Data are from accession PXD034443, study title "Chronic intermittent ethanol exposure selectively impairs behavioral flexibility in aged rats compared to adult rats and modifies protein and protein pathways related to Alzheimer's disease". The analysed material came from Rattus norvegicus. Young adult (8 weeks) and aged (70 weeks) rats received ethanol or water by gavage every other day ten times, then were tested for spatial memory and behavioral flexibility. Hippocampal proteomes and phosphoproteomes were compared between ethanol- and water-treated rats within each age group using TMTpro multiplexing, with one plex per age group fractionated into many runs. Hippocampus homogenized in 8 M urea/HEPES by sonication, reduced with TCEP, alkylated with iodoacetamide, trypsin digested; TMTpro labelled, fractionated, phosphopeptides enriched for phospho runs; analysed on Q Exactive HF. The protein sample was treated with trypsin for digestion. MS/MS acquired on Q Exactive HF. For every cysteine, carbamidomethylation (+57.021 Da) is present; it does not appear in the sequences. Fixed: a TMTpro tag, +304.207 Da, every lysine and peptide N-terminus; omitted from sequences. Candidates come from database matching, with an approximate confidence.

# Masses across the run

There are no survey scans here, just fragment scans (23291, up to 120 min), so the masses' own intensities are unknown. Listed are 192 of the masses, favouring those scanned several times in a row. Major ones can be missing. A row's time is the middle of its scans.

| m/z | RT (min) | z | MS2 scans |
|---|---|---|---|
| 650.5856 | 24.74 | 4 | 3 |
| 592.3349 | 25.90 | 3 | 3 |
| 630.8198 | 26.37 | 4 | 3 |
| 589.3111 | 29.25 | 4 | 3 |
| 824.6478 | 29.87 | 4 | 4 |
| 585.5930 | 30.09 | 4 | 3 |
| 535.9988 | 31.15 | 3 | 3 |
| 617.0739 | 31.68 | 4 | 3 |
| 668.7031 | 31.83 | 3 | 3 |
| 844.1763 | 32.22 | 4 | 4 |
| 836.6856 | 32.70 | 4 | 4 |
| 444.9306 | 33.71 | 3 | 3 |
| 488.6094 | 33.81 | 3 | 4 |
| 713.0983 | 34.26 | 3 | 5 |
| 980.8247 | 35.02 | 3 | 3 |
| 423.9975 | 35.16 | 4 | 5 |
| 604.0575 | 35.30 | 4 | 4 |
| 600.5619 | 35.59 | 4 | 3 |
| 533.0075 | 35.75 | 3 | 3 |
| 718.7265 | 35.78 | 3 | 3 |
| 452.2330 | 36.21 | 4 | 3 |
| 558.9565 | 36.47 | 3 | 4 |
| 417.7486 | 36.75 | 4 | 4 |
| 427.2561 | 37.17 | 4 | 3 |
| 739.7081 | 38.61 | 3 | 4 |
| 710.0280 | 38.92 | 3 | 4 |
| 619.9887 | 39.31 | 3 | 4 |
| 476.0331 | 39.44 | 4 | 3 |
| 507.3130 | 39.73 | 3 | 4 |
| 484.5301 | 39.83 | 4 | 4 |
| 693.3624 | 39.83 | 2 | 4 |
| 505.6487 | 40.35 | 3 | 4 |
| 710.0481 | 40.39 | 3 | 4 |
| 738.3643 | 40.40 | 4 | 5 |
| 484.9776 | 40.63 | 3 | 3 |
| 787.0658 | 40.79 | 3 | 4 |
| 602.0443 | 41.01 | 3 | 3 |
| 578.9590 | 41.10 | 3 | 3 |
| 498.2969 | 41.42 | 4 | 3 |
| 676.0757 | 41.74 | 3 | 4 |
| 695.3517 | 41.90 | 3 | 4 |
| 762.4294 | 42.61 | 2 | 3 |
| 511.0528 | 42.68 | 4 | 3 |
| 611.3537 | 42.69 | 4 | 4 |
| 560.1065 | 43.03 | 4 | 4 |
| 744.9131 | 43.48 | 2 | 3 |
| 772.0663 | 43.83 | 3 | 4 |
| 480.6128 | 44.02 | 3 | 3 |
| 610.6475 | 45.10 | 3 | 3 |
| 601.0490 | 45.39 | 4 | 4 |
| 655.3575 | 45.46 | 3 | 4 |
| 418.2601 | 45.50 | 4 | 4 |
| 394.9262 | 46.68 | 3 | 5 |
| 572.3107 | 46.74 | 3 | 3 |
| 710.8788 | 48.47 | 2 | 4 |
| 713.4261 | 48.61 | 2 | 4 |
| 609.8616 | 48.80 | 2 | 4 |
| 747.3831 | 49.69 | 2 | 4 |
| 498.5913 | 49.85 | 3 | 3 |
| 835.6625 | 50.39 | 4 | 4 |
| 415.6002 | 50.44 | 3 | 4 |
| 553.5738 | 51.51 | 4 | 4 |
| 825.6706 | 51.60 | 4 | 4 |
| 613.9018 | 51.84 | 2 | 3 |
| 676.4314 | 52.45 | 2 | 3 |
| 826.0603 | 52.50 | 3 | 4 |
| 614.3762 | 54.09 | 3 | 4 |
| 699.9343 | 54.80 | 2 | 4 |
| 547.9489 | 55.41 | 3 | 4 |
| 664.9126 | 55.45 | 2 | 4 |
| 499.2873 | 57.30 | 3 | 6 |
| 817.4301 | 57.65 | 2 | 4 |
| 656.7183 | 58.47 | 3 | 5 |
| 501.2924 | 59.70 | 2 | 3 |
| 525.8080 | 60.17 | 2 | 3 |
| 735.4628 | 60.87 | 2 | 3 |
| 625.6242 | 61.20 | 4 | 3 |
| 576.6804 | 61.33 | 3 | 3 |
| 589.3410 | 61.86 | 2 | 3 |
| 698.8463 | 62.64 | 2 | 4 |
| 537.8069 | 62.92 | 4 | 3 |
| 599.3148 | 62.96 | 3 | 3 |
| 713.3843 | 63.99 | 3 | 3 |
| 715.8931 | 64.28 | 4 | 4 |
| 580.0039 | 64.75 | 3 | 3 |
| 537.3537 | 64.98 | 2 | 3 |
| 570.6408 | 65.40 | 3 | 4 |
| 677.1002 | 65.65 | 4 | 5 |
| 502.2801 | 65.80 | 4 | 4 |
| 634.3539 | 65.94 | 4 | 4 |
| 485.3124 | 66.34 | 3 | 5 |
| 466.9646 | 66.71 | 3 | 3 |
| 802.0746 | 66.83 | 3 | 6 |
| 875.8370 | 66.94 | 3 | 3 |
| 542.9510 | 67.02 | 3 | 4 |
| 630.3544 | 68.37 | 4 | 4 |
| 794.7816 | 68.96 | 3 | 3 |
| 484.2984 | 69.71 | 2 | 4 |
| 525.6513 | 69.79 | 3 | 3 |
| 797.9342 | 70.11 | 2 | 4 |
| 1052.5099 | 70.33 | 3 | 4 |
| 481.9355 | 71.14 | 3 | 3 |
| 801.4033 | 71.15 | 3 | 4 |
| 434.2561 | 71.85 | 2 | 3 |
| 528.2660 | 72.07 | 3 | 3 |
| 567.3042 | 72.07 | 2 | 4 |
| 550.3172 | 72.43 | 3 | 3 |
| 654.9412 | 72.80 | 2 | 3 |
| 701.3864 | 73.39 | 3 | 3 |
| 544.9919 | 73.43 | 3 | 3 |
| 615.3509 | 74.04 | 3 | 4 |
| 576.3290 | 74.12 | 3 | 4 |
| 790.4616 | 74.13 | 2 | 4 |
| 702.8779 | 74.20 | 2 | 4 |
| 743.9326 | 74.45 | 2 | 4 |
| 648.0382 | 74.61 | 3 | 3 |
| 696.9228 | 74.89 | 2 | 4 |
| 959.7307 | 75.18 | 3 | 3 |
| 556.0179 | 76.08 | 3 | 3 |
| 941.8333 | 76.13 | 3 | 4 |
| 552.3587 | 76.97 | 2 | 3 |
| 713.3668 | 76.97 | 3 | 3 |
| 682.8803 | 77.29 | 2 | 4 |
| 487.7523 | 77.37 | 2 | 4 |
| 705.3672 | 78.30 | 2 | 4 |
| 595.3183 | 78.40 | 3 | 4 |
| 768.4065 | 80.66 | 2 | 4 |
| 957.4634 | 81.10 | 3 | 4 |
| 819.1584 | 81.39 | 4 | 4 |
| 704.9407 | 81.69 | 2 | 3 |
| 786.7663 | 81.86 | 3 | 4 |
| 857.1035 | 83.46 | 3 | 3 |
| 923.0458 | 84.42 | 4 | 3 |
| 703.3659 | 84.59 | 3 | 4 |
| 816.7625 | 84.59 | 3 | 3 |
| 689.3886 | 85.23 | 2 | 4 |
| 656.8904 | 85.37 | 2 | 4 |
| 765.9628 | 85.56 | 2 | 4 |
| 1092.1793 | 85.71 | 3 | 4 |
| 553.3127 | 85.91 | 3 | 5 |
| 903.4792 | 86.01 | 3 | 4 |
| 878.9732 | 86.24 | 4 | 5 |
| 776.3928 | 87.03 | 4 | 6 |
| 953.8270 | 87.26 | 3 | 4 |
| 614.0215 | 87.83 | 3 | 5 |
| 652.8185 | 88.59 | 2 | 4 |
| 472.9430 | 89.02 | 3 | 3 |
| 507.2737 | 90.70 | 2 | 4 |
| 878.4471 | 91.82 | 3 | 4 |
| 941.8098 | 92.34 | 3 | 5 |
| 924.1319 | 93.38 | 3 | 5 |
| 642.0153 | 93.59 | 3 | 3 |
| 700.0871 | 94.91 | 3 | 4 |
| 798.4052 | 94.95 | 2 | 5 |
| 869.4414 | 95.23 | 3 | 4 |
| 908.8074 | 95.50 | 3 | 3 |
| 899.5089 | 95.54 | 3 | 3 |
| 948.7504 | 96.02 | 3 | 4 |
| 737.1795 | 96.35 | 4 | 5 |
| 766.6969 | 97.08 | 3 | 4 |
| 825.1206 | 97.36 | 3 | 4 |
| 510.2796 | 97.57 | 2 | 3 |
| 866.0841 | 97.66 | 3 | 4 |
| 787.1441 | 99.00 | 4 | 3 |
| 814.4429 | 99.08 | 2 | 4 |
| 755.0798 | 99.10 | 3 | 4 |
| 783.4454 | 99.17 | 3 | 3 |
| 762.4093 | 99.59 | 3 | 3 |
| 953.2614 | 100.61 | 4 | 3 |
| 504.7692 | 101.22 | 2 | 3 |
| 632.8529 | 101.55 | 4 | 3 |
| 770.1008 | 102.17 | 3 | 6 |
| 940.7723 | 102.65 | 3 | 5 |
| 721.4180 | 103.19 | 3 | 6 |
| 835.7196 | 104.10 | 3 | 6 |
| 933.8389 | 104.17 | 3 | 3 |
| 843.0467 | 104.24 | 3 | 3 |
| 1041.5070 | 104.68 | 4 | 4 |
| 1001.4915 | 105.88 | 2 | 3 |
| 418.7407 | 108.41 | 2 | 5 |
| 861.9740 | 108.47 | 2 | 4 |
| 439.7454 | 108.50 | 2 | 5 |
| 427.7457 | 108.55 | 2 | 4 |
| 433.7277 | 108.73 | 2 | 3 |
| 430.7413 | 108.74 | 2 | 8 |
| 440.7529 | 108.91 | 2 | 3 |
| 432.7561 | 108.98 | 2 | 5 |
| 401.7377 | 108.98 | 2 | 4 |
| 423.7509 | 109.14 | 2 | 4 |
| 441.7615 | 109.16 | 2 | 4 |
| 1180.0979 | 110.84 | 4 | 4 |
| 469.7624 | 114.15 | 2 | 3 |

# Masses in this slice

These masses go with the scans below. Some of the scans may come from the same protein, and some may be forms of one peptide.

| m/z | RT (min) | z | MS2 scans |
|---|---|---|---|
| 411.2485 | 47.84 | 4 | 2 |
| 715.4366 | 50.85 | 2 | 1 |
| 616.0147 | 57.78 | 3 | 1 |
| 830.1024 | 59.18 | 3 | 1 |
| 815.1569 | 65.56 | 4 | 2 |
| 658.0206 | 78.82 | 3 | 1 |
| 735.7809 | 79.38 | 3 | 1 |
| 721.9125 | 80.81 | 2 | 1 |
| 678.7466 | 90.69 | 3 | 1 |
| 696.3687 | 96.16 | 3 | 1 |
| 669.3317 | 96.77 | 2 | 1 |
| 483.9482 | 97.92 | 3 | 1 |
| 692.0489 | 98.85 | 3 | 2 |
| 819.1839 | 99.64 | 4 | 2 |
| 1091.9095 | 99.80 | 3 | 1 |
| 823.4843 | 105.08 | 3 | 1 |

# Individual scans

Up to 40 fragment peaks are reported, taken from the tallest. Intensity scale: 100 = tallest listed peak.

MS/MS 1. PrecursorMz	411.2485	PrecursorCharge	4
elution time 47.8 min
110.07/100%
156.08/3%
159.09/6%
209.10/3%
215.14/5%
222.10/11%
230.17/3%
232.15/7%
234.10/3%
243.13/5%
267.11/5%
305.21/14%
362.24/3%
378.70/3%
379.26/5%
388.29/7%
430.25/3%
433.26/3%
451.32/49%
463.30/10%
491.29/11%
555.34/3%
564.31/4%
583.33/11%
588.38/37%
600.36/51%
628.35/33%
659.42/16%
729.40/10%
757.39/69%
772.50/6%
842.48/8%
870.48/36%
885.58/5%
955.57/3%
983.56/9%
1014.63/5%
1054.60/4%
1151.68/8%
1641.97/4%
What each peak is: {"451.32": "y1 +K", "588.38": "y2 +H", "659.42": "y3 +A", "772.50": "y4 +L", "885.58": "y5 +L", "1014.63": "y6 +E", "1151.68": "y7 +H", "491.29": "b1 +W", "628.35": "b2 +H", "757.39": "b3 +E", "870.48": "b4 +L", "983.56": "b5 +L", "1054.60": "b6 +A", "463.30": "a1", "600.36": "a2", "729.40": "a3", "842.48": "a4", "955.57": "a5", "1641.97": "precursor", "209.10": "internal AH", "215.14": "internal EL-CO", "243.13": "internal EL", "267.11": "internal HE", "110.07": "H immonium", "159.09": "W immonium", "305.21": "whole tag"}
Ranking:
1) WHELLAHK - firm, 99%

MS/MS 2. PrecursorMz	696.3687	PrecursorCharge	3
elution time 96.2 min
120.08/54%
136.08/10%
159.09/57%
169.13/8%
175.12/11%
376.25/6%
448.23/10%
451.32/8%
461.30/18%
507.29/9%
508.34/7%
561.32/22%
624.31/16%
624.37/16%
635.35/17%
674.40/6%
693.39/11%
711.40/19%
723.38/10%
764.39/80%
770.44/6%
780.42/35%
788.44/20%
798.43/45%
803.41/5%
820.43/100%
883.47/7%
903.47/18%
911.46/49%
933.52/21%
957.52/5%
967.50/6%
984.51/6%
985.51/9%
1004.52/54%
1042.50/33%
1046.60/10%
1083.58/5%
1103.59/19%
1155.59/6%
What each peak is: {"175.12": "y1 +R", "448.23": "y4 +AMA", "561.32": "y5 +L", "674.40": "y6 +I", "788.44": "y7 +N", "903.47": "y8 +D", "1004.52": "y9 +T", "1103.59": "y10 +V", "461.30": "b2 +GV", "624.37": "b3 +Y", "711.40": "b4 +S", "798.43": "b5 +S", "984.51": "b6 +W", "1083.58": "b7 +V", "693.39": "b4-H2O", "780.42": "b5-H2O", "770.44": "a5", "136.08": "Y immonium", "159.09": "W immonium"}
Ranking:
1) GVYSSWVTDNILAMAR - firm, 99%

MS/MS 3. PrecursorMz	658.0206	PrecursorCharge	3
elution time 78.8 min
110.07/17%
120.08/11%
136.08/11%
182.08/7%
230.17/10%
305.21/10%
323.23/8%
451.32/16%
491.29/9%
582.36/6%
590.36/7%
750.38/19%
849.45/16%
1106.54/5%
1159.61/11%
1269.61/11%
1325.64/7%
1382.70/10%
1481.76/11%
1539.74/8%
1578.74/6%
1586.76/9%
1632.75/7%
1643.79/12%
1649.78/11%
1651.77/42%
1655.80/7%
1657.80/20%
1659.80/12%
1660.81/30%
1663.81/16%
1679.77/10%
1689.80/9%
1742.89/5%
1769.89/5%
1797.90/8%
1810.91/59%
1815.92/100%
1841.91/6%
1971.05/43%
What each peak is: {"451.32": "y1 +K", "1106.54": "y7", "1269.61": "y8 +Y", "1382.70": "y9 +I", "1481.76": "y10 +V", "491.29": "b1 +W", "590.36": "b2 +V", "136.08": "Y immonium", "305.21": "whole tag"}
Ranking:
1) WVIYTTEMNGK, carrying a sodium ion in place of a proton (+21.982 Da) at an undetermined site - tentative, 40%
2) other - tentative, 60%

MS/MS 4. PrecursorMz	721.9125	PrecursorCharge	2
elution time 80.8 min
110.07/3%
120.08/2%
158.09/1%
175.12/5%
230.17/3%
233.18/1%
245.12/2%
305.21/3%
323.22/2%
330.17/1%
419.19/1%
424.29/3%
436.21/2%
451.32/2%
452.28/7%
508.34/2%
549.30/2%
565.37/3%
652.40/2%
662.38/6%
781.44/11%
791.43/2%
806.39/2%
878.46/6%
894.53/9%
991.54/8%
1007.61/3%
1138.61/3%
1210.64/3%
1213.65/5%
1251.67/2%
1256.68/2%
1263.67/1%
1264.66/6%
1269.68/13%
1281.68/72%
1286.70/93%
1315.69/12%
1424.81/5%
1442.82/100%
What each peak is: {"175.12": "y1 +R", "436.21": "y4 +SSS", "549.30": "y5 +I", "662.38": "y6 +I", "791.43": "y7 +E", "878.46": "y8 +S", "991.54": "y9 +I", "452.28": "b1 +F", "565.37": "b2 +I", "652.40": "b3 +S", "781.44": "b4 +E", "894.53": "b5 +I", "1007.61": "b6 +I", "158.09": "y1-NH3", "245.12": "y2-NH3", "419.19": "y4-NH3", "424.29": "a1", "1442.82": "precursor", "120.08": "F immonium", "305.21": "whole tag"}
Ranking:
1) FISEIISSSR - firm, 99%

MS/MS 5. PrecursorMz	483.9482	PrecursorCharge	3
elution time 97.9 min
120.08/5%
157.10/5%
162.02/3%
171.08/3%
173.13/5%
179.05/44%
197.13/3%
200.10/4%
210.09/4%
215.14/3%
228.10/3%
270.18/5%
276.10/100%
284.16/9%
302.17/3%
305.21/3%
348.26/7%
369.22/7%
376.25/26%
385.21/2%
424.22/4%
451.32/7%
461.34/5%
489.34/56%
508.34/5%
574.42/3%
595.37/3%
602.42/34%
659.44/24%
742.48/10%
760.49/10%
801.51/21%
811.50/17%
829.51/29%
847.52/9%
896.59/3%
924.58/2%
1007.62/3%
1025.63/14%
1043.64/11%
What each peak is: {"179.05": "y1 +C", "276.10": "y2 +P", "376.25": "b1 +A", "489.34": "b2 +L", "602.42": "b3 +L", "659.44": "b4 +G", "760.49": "b5 +T", "847.52": "b6 +S", "742.48": "b5-H2O", "829.51": "b6-H2O", "1043.64": "b8-H2O", "348.26": "a1", "461.34": "a2", "574.42": "a3", "197.13": "internal LT-H2O", "215.14": "internal LT", "284.16": "internal TSL-H2O", "302.17": "internal TSL", "305.21": "whole tag"}
Ranking:
1) ALLGTSLTIPC - firm, 99%

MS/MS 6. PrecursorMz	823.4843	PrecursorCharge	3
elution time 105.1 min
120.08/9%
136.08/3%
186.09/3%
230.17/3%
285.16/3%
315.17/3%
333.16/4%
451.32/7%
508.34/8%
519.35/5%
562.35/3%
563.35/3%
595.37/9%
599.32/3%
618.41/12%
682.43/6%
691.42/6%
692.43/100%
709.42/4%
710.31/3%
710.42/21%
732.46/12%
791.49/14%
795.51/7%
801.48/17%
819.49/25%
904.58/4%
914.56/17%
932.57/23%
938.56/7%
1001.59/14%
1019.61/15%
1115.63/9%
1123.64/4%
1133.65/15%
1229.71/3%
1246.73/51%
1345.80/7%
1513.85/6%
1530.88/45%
What each peak is: {"451.32": "y1 +K", "508.34": "y2 +G", "595.37": "y3 +S", "692.43": "y4 +P", "791.49": "y5 +V", "938.56": "y6 +F", "1123.64": "y8 +NA", "519.35": "b2 +TL", "618.41": "b3 +V", "732.46": "b4 +N", "819.49": "b5 +S", "932.57": "b6 +I", "1019.61": "b7 +S", "1133.65": "b8 +N", "1246.73": "b9 +L", "1345.80": "b10 +V", "1530.88": "b12 +NA", "801.48": "b5-H2O", "914.56": "b6-H2O", "1001.59": "b7-H2O", "1115.63": "b8-H2O", "1229.71": "b9-NH3", "1513.85": "b12-NH3", "904.58": "a6", "186.09": "internal NA", "285.16": "internal VNA", "315.17": "internal NSI", "333.16": "internal NAF", "120.08": "F immonium"}
Ranking:
1) TLVNSISNLVNAFVPSGK - firm, 99%

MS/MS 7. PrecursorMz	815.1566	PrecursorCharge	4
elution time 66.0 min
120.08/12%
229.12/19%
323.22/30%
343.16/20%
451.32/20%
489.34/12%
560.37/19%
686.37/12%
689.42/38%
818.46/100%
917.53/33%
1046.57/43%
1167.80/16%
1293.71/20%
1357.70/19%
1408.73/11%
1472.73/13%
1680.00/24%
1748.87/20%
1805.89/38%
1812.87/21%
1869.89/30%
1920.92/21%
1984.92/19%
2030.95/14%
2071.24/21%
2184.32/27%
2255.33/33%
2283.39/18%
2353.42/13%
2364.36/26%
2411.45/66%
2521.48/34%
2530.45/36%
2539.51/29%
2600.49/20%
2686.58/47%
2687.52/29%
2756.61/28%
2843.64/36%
What each peak is: {"451.32": "y1 +K", "1357.70": "y9", "1472.73": "y10 +D", "1812.87": "y13 +PNE", "1869.89": "y14 +G", "1984.92": "y15 +D", "489.34": "b2 +AL", "560.37": "b3 +A", "689.42": "b4 +E", "818.46": "b5 +E", "917.53": "b6 +V", "1046.57": "b7 +E", "1293.71": "y9-CH4SO", "1408.73": "y10-CH4SO", "1748.87": "y13-CH4SO", "1805.89": "y14-CH4SO", "1920.92": "y15-CH4SO", "343.16": "internal VQD", "120.08": "F immonium"}
Ranking:
1) ALAEEVEVQDGPNEDGNMFM[+15.9949]RPGK - tentative, 60%
2) ALAEEVEVQDGPNEDGNM[+15.9949]FMRPGK - tentative, 40%
Positional isomers that this scan does not fully resolve.

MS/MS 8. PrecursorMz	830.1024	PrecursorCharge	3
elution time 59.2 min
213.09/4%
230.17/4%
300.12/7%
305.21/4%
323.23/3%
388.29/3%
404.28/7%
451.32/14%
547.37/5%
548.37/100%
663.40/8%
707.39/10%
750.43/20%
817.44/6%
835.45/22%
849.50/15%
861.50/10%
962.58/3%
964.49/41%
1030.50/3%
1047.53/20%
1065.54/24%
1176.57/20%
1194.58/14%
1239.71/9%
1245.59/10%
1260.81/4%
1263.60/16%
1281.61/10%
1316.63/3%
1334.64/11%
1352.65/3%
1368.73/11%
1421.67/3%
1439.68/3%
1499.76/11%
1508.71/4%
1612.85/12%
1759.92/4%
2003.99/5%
What each peak is: {"451.32": "y1 +K", "548.37": "y2 +P", "663.40": "y3 +D", "750.43": "y4 +S", "849.50": "y5 +V", "962.58": "y6 +L", "404.28": "b1 +V", "707.39": "b4 +TDS", "835.45": "b5 +Q", "964.49": "b6 +E", "1065.54": "b7 +T", "1194.58": "b8 +E", "1281.61": "b9 +S", "1352.65": "b10 +A", "1439.68": "b11 +S", "817.44": "b5-H2O", "1047.53": "b7-H2O", "1176.57": "b8-H2O", "1263.60": "b9-H2O", "1334.64": "b10-H2O", "1421.67": "b11-H2O", "1508.71": "b12-H2O", "213.09": "internal DP", "300.12": "internal SDP", "305.21": "whole tag"}
Ranking:
1) VTDSQETESASSLVSDPK - firm, 99%
Likely interfering peptide: DSAQKDDMIFEDCGSM[+15.9949]PSEPK [z=4] - y5 861.50, b7 1368.73, b8 1499.76, b9 1612.85, b10 1759.92, b12 2003.99

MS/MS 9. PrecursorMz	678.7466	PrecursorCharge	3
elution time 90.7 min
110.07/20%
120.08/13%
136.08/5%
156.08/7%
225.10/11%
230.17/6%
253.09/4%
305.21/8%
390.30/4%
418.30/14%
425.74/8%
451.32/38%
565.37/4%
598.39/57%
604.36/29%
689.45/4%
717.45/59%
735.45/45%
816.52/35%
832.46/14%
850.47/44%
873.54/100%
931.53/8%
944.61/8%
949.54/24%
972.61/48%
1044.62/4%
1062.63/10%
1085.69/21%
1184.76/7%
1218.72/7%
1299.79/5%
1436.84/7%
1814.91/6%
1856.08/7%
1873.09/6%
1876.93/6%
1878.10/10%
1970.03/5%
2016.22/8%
What each peak is: {"451.32": "y1 +K", "598.39": "y2 +F", "735.45": "y3 +H", "850.47": "y4 +N[+0.9840]", "425.74": "y4²⁺", "949.54": "y5 +V", "1062.63": "y6 +L", "1218.72": "y8 +GV", "418.30": "b1 +I", "604.36": "b3 +GE", "717.45": "b4 +L", "816.52": "b5 +V", "873.54": "b6 +G", "972.61": "b7 +V", "1085.69": "b8 +L", "1184.76": "b9 +V", "1299.79": "b10 +N[+0.9840]", "1436.84": "b11 +H", "832.46": "y4-H2O", "390.30": "a1", "689.45": "a4", "944.61": "a7", "225.10": "internal N[+0.9840]H-CO", "253.09": "internal N[+0.9840]H", "110.07": "H immonium", "120.08": "F immonium", "305.21": "whole tag"}
Ranking:
1) IGELVGVLVN[+0.9840]HFK - firm, 99%

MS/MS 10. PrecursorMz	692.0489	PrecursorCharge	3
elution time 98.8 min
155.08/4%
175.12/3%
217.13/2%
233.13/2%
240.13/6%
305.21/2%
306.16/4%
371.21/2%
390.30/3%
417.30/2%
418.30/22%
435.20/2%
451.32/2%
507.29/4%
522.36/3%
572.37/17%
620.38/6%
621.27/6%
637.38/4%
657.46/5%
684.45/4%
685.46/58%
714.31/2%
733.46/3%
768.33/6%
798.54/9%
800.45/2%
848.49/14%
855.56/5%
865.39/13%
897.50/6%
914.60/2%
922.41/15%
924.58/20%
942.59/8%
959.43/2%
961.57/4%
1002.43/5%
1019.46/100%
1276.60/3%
What each peak is: {"175.12": "y1 +R", "306.16": "y2 +M", "435.20": "y3 +E", "621.27": "y5 +GE", "768.33": "y6 +F", "865.39": "y7 +P", "922.41": "y8 +G", "1019.46": "y9 +P", "1276.60": "y12 +GSI", "418.30": "b1 +L", "572.37": "b3 +PG", "685.46": "b4 +L", "798.54": "b5 +I", "855.56": "b6 +G", "942.59": "b7 +S", "1002.43": "y9-NH3", "924.58": "b7-H2O", "390.30": "a1", "657.46": "a4", "914.60": "a7", "155.08": "internal PG", "305.21": "whole tag"}
Ranking:
1) LPGLIGSIPGPFGEEMR - firm, 99%

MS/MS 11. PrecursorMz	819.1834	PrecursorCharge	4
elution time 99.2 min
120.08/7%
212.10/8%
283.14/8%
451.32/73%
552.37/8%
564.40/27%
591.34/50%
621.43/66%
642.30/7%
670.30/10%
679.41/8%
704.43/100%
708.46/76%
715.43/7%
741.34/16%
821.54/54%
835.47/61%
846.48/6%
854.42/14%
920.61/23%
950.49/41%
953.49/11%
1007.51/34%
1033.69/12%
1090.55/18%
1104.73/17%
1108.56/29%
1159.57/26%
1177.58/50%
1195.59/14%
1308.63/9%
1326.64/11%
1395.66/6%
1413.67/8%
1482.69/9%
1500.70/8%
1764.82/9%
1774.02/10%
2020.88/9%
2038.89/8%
What each peak is: {"451.32": "y1 +K", "564.40": "y2 +L", "621.43": "y3 +G", "708.46": "y4 +S", "821.54": "y5 +L", "920.61": "y6 +V", "1033.69": "y7 +L", "1104.73": "y8 +A", "1774.02": "y15", "591.34": "b3 +GTQ", "704.43": "b4 +L", "835.47": "b5 +M", "950.49": "b6 +N[+0.9840]", "1007.51": "b7 +G", "1108.56": "b8 +T", "1195.59": "b9 +S", "1326.64": "b10 +M", "1413.67": "b11 +S", "1500.70": "b12 +S", "1090.55": "b8-H2O", "1177.58": "b9-H2O", "1308.63": "b10-H2O", "1395.66": "b11-H2O", "1482.69": "b12-H2O", "1764.82": "b15-H2O", "2038.89": "b18-H2O", "212.10": "internal PN", "283.14": "internal PNA"}
Ranking:
1) GTQLMN[+0.9840]GTSMSSPNACGGIALVLSGLK - firm, 99%

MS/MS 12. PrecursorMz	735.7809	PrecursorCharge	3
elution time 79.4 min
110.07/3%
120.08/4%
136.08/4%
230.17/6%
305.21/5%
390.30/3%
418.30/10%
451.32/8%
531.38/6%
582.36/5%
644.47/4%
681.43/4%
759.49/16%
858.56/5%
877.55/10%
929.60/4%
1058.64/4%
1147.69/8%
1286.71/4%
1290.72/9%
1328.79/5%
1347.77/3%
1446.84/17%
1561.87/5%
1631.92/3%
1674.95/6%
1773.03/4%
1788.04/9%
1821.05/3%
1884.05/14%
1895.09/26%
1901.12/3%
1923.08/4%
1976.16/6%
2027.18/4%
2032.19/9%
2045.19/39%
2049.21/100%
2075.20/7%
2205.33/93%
What each peak is: {"451.32": "y1 +K", "582.36": "y2 +M", "681.43": "y3 +V", "877.55": "y5 +PV", "1147.69": "y7 +NR", "1347.77": "y9 +AE", "1446.84": "y10 +V", "1561.87": "y11 +D", "1674.95": "y12 +L", "1788.04": "y13 +L", "418.30": "b1 +L", "531.38": "b2 +L", "644.47": "b3 +L", "759.49": "b4 +D", "858.56": "b5 +V", "929.60": "b6 +A", "1058.64": "b7 +E", "1328.79": "b9 +NR", "390.30": "a1", "2205.33": "precursor", "305.21": "whole tag"}
Ranking:
1) LLLDVAENRPVVMK - firm, 99%

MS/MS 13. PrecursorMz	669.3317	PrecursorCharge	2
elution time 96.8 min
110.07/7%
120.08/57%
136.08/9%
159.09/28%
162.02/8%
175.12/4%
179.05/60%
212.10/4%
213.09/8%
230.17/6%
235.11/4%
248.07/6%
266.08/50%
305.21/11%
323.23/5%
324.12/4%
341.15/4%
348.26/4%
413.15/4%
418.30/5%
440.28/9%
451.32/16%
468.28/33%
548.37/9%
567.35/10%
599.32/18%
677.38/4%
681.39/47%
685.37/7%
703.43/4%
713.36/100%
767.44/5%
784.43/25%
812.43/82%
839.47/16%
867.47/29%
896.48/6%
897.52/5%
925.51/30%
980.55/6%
What each peak is: {"179.05": "y1 +C", "266.08": "y2 +S", "413.15": "y3 +F", "468.28": "b1 +Y", "599.32": "b2 +M", "713.36": "b3 +N", "812.43": "b4 +V", "925.51": "b5 +L", "248.07": "y2-H2O", "440.28": "a1", "685.37": "a3", "784.43": "a4", "897.52": "a5", "235.11": "internal FS", "120.08": "F immonium", "136.08": "Y immonium", "305.21": "whole tag"}
Ranking:
1) YMNVLFSC - firm, 99%

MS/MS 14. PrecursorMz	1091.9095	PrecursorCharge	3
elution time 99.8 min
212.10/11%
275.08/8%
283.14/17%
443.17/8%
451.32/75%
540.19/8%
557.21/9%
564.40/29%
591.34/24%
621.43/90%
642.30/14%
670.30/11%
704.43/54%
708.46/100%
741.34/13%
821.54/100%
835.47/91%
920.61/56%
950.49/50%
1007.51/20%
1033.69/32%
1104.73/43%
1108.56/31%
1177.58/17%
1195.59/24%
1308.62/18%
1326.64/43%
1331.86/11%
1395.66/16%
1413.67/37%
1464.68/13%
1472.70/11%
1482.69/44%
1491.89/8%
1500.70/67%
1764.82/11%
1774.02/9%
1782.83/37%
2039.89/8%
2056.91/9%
Same neutral mass as scan 11, in a different charge state. The peaks in common include that scan's y2, y3, y4, y5, y6, y7, y8 and y15.
What each peak is: {"451.32": "y1 +K", "564.40": "y2 +L", "621.43": "y3 +G", "708.46": "y4 +S", "821.54": "y5 +L", "920.61": "y6 +V", "1033.69": "y7 +L", "1104.73": "y8 +A", "1331.86": "y11 +GGI", "1491.89": "y12 +C", "1774.02": "y15 +PNA", "591.34": "b3 +GTQ", "704.43": "b4 +L", "835.47": "b5 +M", "950.49": "b6 +N[+0.9840]", "1007.51": "b7 +G", "1108.56": "b8 +T", "1195.59": "b9 +S", "1326.64": "b10 +M", "1413.67": "b11 +S", "1500.70": "b12 +S", "1782.83": "b15 +PNA", "2056.91": "b18 +CGG", "1177.58": "b9-H2O", "1308.62": "b10-H2O", "1395.66": "b11-H2O", "1482.69": "b12-H2O", "1764.82": "b15-H2O", "2039.89": "b18-NH3", "1472.70": "a12", "212.10": "internal PN", "275.08": "internal CGG", "283.14": "internal PNA", "443.17": "internal PNAC", "557.21": "internal PNACGG"}
Ranking:
1) GTQLMN[+0.9840]GTSMSSPNACGGIALVLSGLK - firm, 99%

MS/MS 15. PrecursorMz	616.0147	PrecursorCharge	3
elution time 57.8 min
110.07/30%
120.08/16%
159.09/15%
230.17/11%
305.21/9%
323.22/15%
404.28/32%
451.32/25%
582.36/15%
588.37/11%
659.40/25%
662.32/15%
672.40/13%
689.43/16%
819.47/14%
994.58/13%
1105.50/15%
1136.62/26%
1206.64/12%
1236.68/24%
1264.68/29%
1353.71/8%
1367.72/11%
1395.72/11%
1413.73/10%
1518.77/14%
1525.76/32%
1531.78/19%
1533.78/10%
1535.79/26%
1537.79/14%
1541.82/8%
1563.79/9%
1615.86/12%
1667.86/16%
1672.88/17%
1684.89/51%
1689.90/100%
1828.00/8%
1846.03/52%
What each peak is: {"451.32": "y1 +K", "582.36": "y2 +M", "689.43": "b3 +RVE", "1136.62": "b6 +FWN", "1264.68": "b7 +Q", "1395.72": "b8 +M", "1367.72": "y8-H2O", "672.40": "b3-NH3", "819.47": "b4-NH3", "1236.68": "a7", "1846.03": "precursor", "120.08": "F immonium", "159.09": "W immonium", "305.21": "whole tag"}
Ranking:
1) RVEFWNQMK - firm, 99%

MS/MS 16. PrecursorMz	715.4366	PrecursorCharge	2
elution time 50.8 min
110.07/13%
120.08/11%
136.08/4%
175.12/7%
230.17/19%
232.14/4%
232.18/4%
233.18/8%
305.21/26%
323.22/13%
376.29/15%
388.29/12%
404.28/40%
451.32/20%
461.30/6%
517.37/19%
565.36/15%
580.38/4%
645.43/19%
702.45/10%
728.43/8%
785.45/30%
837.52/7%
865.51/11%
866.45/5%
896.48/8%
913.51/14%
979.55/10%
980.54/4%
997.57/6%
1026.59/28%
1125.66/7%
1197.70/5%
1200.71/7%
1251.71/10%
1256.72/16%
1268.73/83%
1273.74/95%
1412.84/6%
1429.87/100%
What each peak is: {"451.32": "y1 +K", "565.36": "y2 +N", "728.43": "y3 +Y", "785.45": "y4 +G", "913.51": "y5 +Q", "1026.59": "y6 +L", "404.28": "b1 +V", "517.37": "b2 +L", "645.43": "b3 +Q", "702.45": "b4 +G", "865.51": "b5 +Y", "979.55": "b6 +N", "896.48": "y5-NH3", "376.29": "a1", "837.52": "a5", "1429.87": "precursor", "136.08": "Y immonium", "305.21": "whole tag"}
Ranking:
1) VLQGYNK - firm, 99%

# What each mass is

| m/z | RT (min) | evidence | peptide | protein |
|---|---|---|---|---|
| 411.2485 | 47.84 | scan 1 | WHELLAHK | Asah1 |
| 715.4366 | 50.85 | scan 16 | VLQGYNK | Gopc |
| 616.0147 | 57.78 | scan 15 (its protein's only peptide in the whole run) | RVEFWNQMK | Tmem101 (rests on one peptide) |
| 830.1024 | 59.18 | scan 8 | VTDSQETESASSLVSDPK | Ttc1 |
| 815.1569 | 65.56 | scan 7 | ALAEEVEVQDGPNEDGNMFM[+15.9949]RPGK (site uncertain) | Cyc1 |
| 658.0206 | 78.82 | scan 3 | WVIYTTEMNGK plus a sodium ion in place of a proton (+21.982 Da), site not determined (only a guess) | Ndufa12, if the peptide is right |
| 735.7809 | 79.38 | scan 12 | LLLDVAENRPVVMK | Ptpdc1 |
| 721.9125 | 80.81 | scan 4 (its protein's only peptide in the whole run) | FISEIISSSR | Spire1 (rests on one peptide) |
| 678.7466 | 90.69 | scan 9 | IGELVGVLVN[+0.9840]HFK | Myo1d |
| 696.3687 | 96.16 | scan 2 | GVYSSWVTDNILAMAR | Ptpdc1 |
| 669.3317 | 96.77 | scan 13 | YMNVLFSC | Myo1d |
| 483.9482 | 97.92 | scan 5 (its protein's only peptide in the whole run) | ALLGTSLTIPC | Acan (rests on one peptide) |
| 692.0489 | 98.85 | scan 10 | LPGLIGSIPGPFGEEMR | Asah1 |
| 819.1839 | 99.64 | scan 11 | GTQLMN[+0.9840]GTSMSSPNACGGIALVLSGLK | Tpp2 |
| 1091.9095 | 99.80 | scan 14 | GTQLMN[+0.9840]GTSMSSPNACGGIALVLSGLK | Tpp2 |
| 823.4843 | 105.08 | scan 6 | TLVNSISNLVNAFVPSGK | Asah1 |

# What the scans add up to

- Scans 1, 6 and 10: 3 peptides of Acid ceramidase (Asah1, Q6P7S1). These scans cover residues 61-68, 74-91 and 100-116 of its 394 residues.
- Scans 2 and 12: 2 peptides of Protein tyrosine phosphatase domain-containing protein 1 (Ptpdc1, A6J6Y8). These scans cover residues 128-143 and 343-356 of its 799 residues.
- Scans 9 and 13: 2 peptides of Unconventional myosin-Id (Myo1d, Q63357). These scans cover residues 854-861 and 942-954 of its 1006 residues.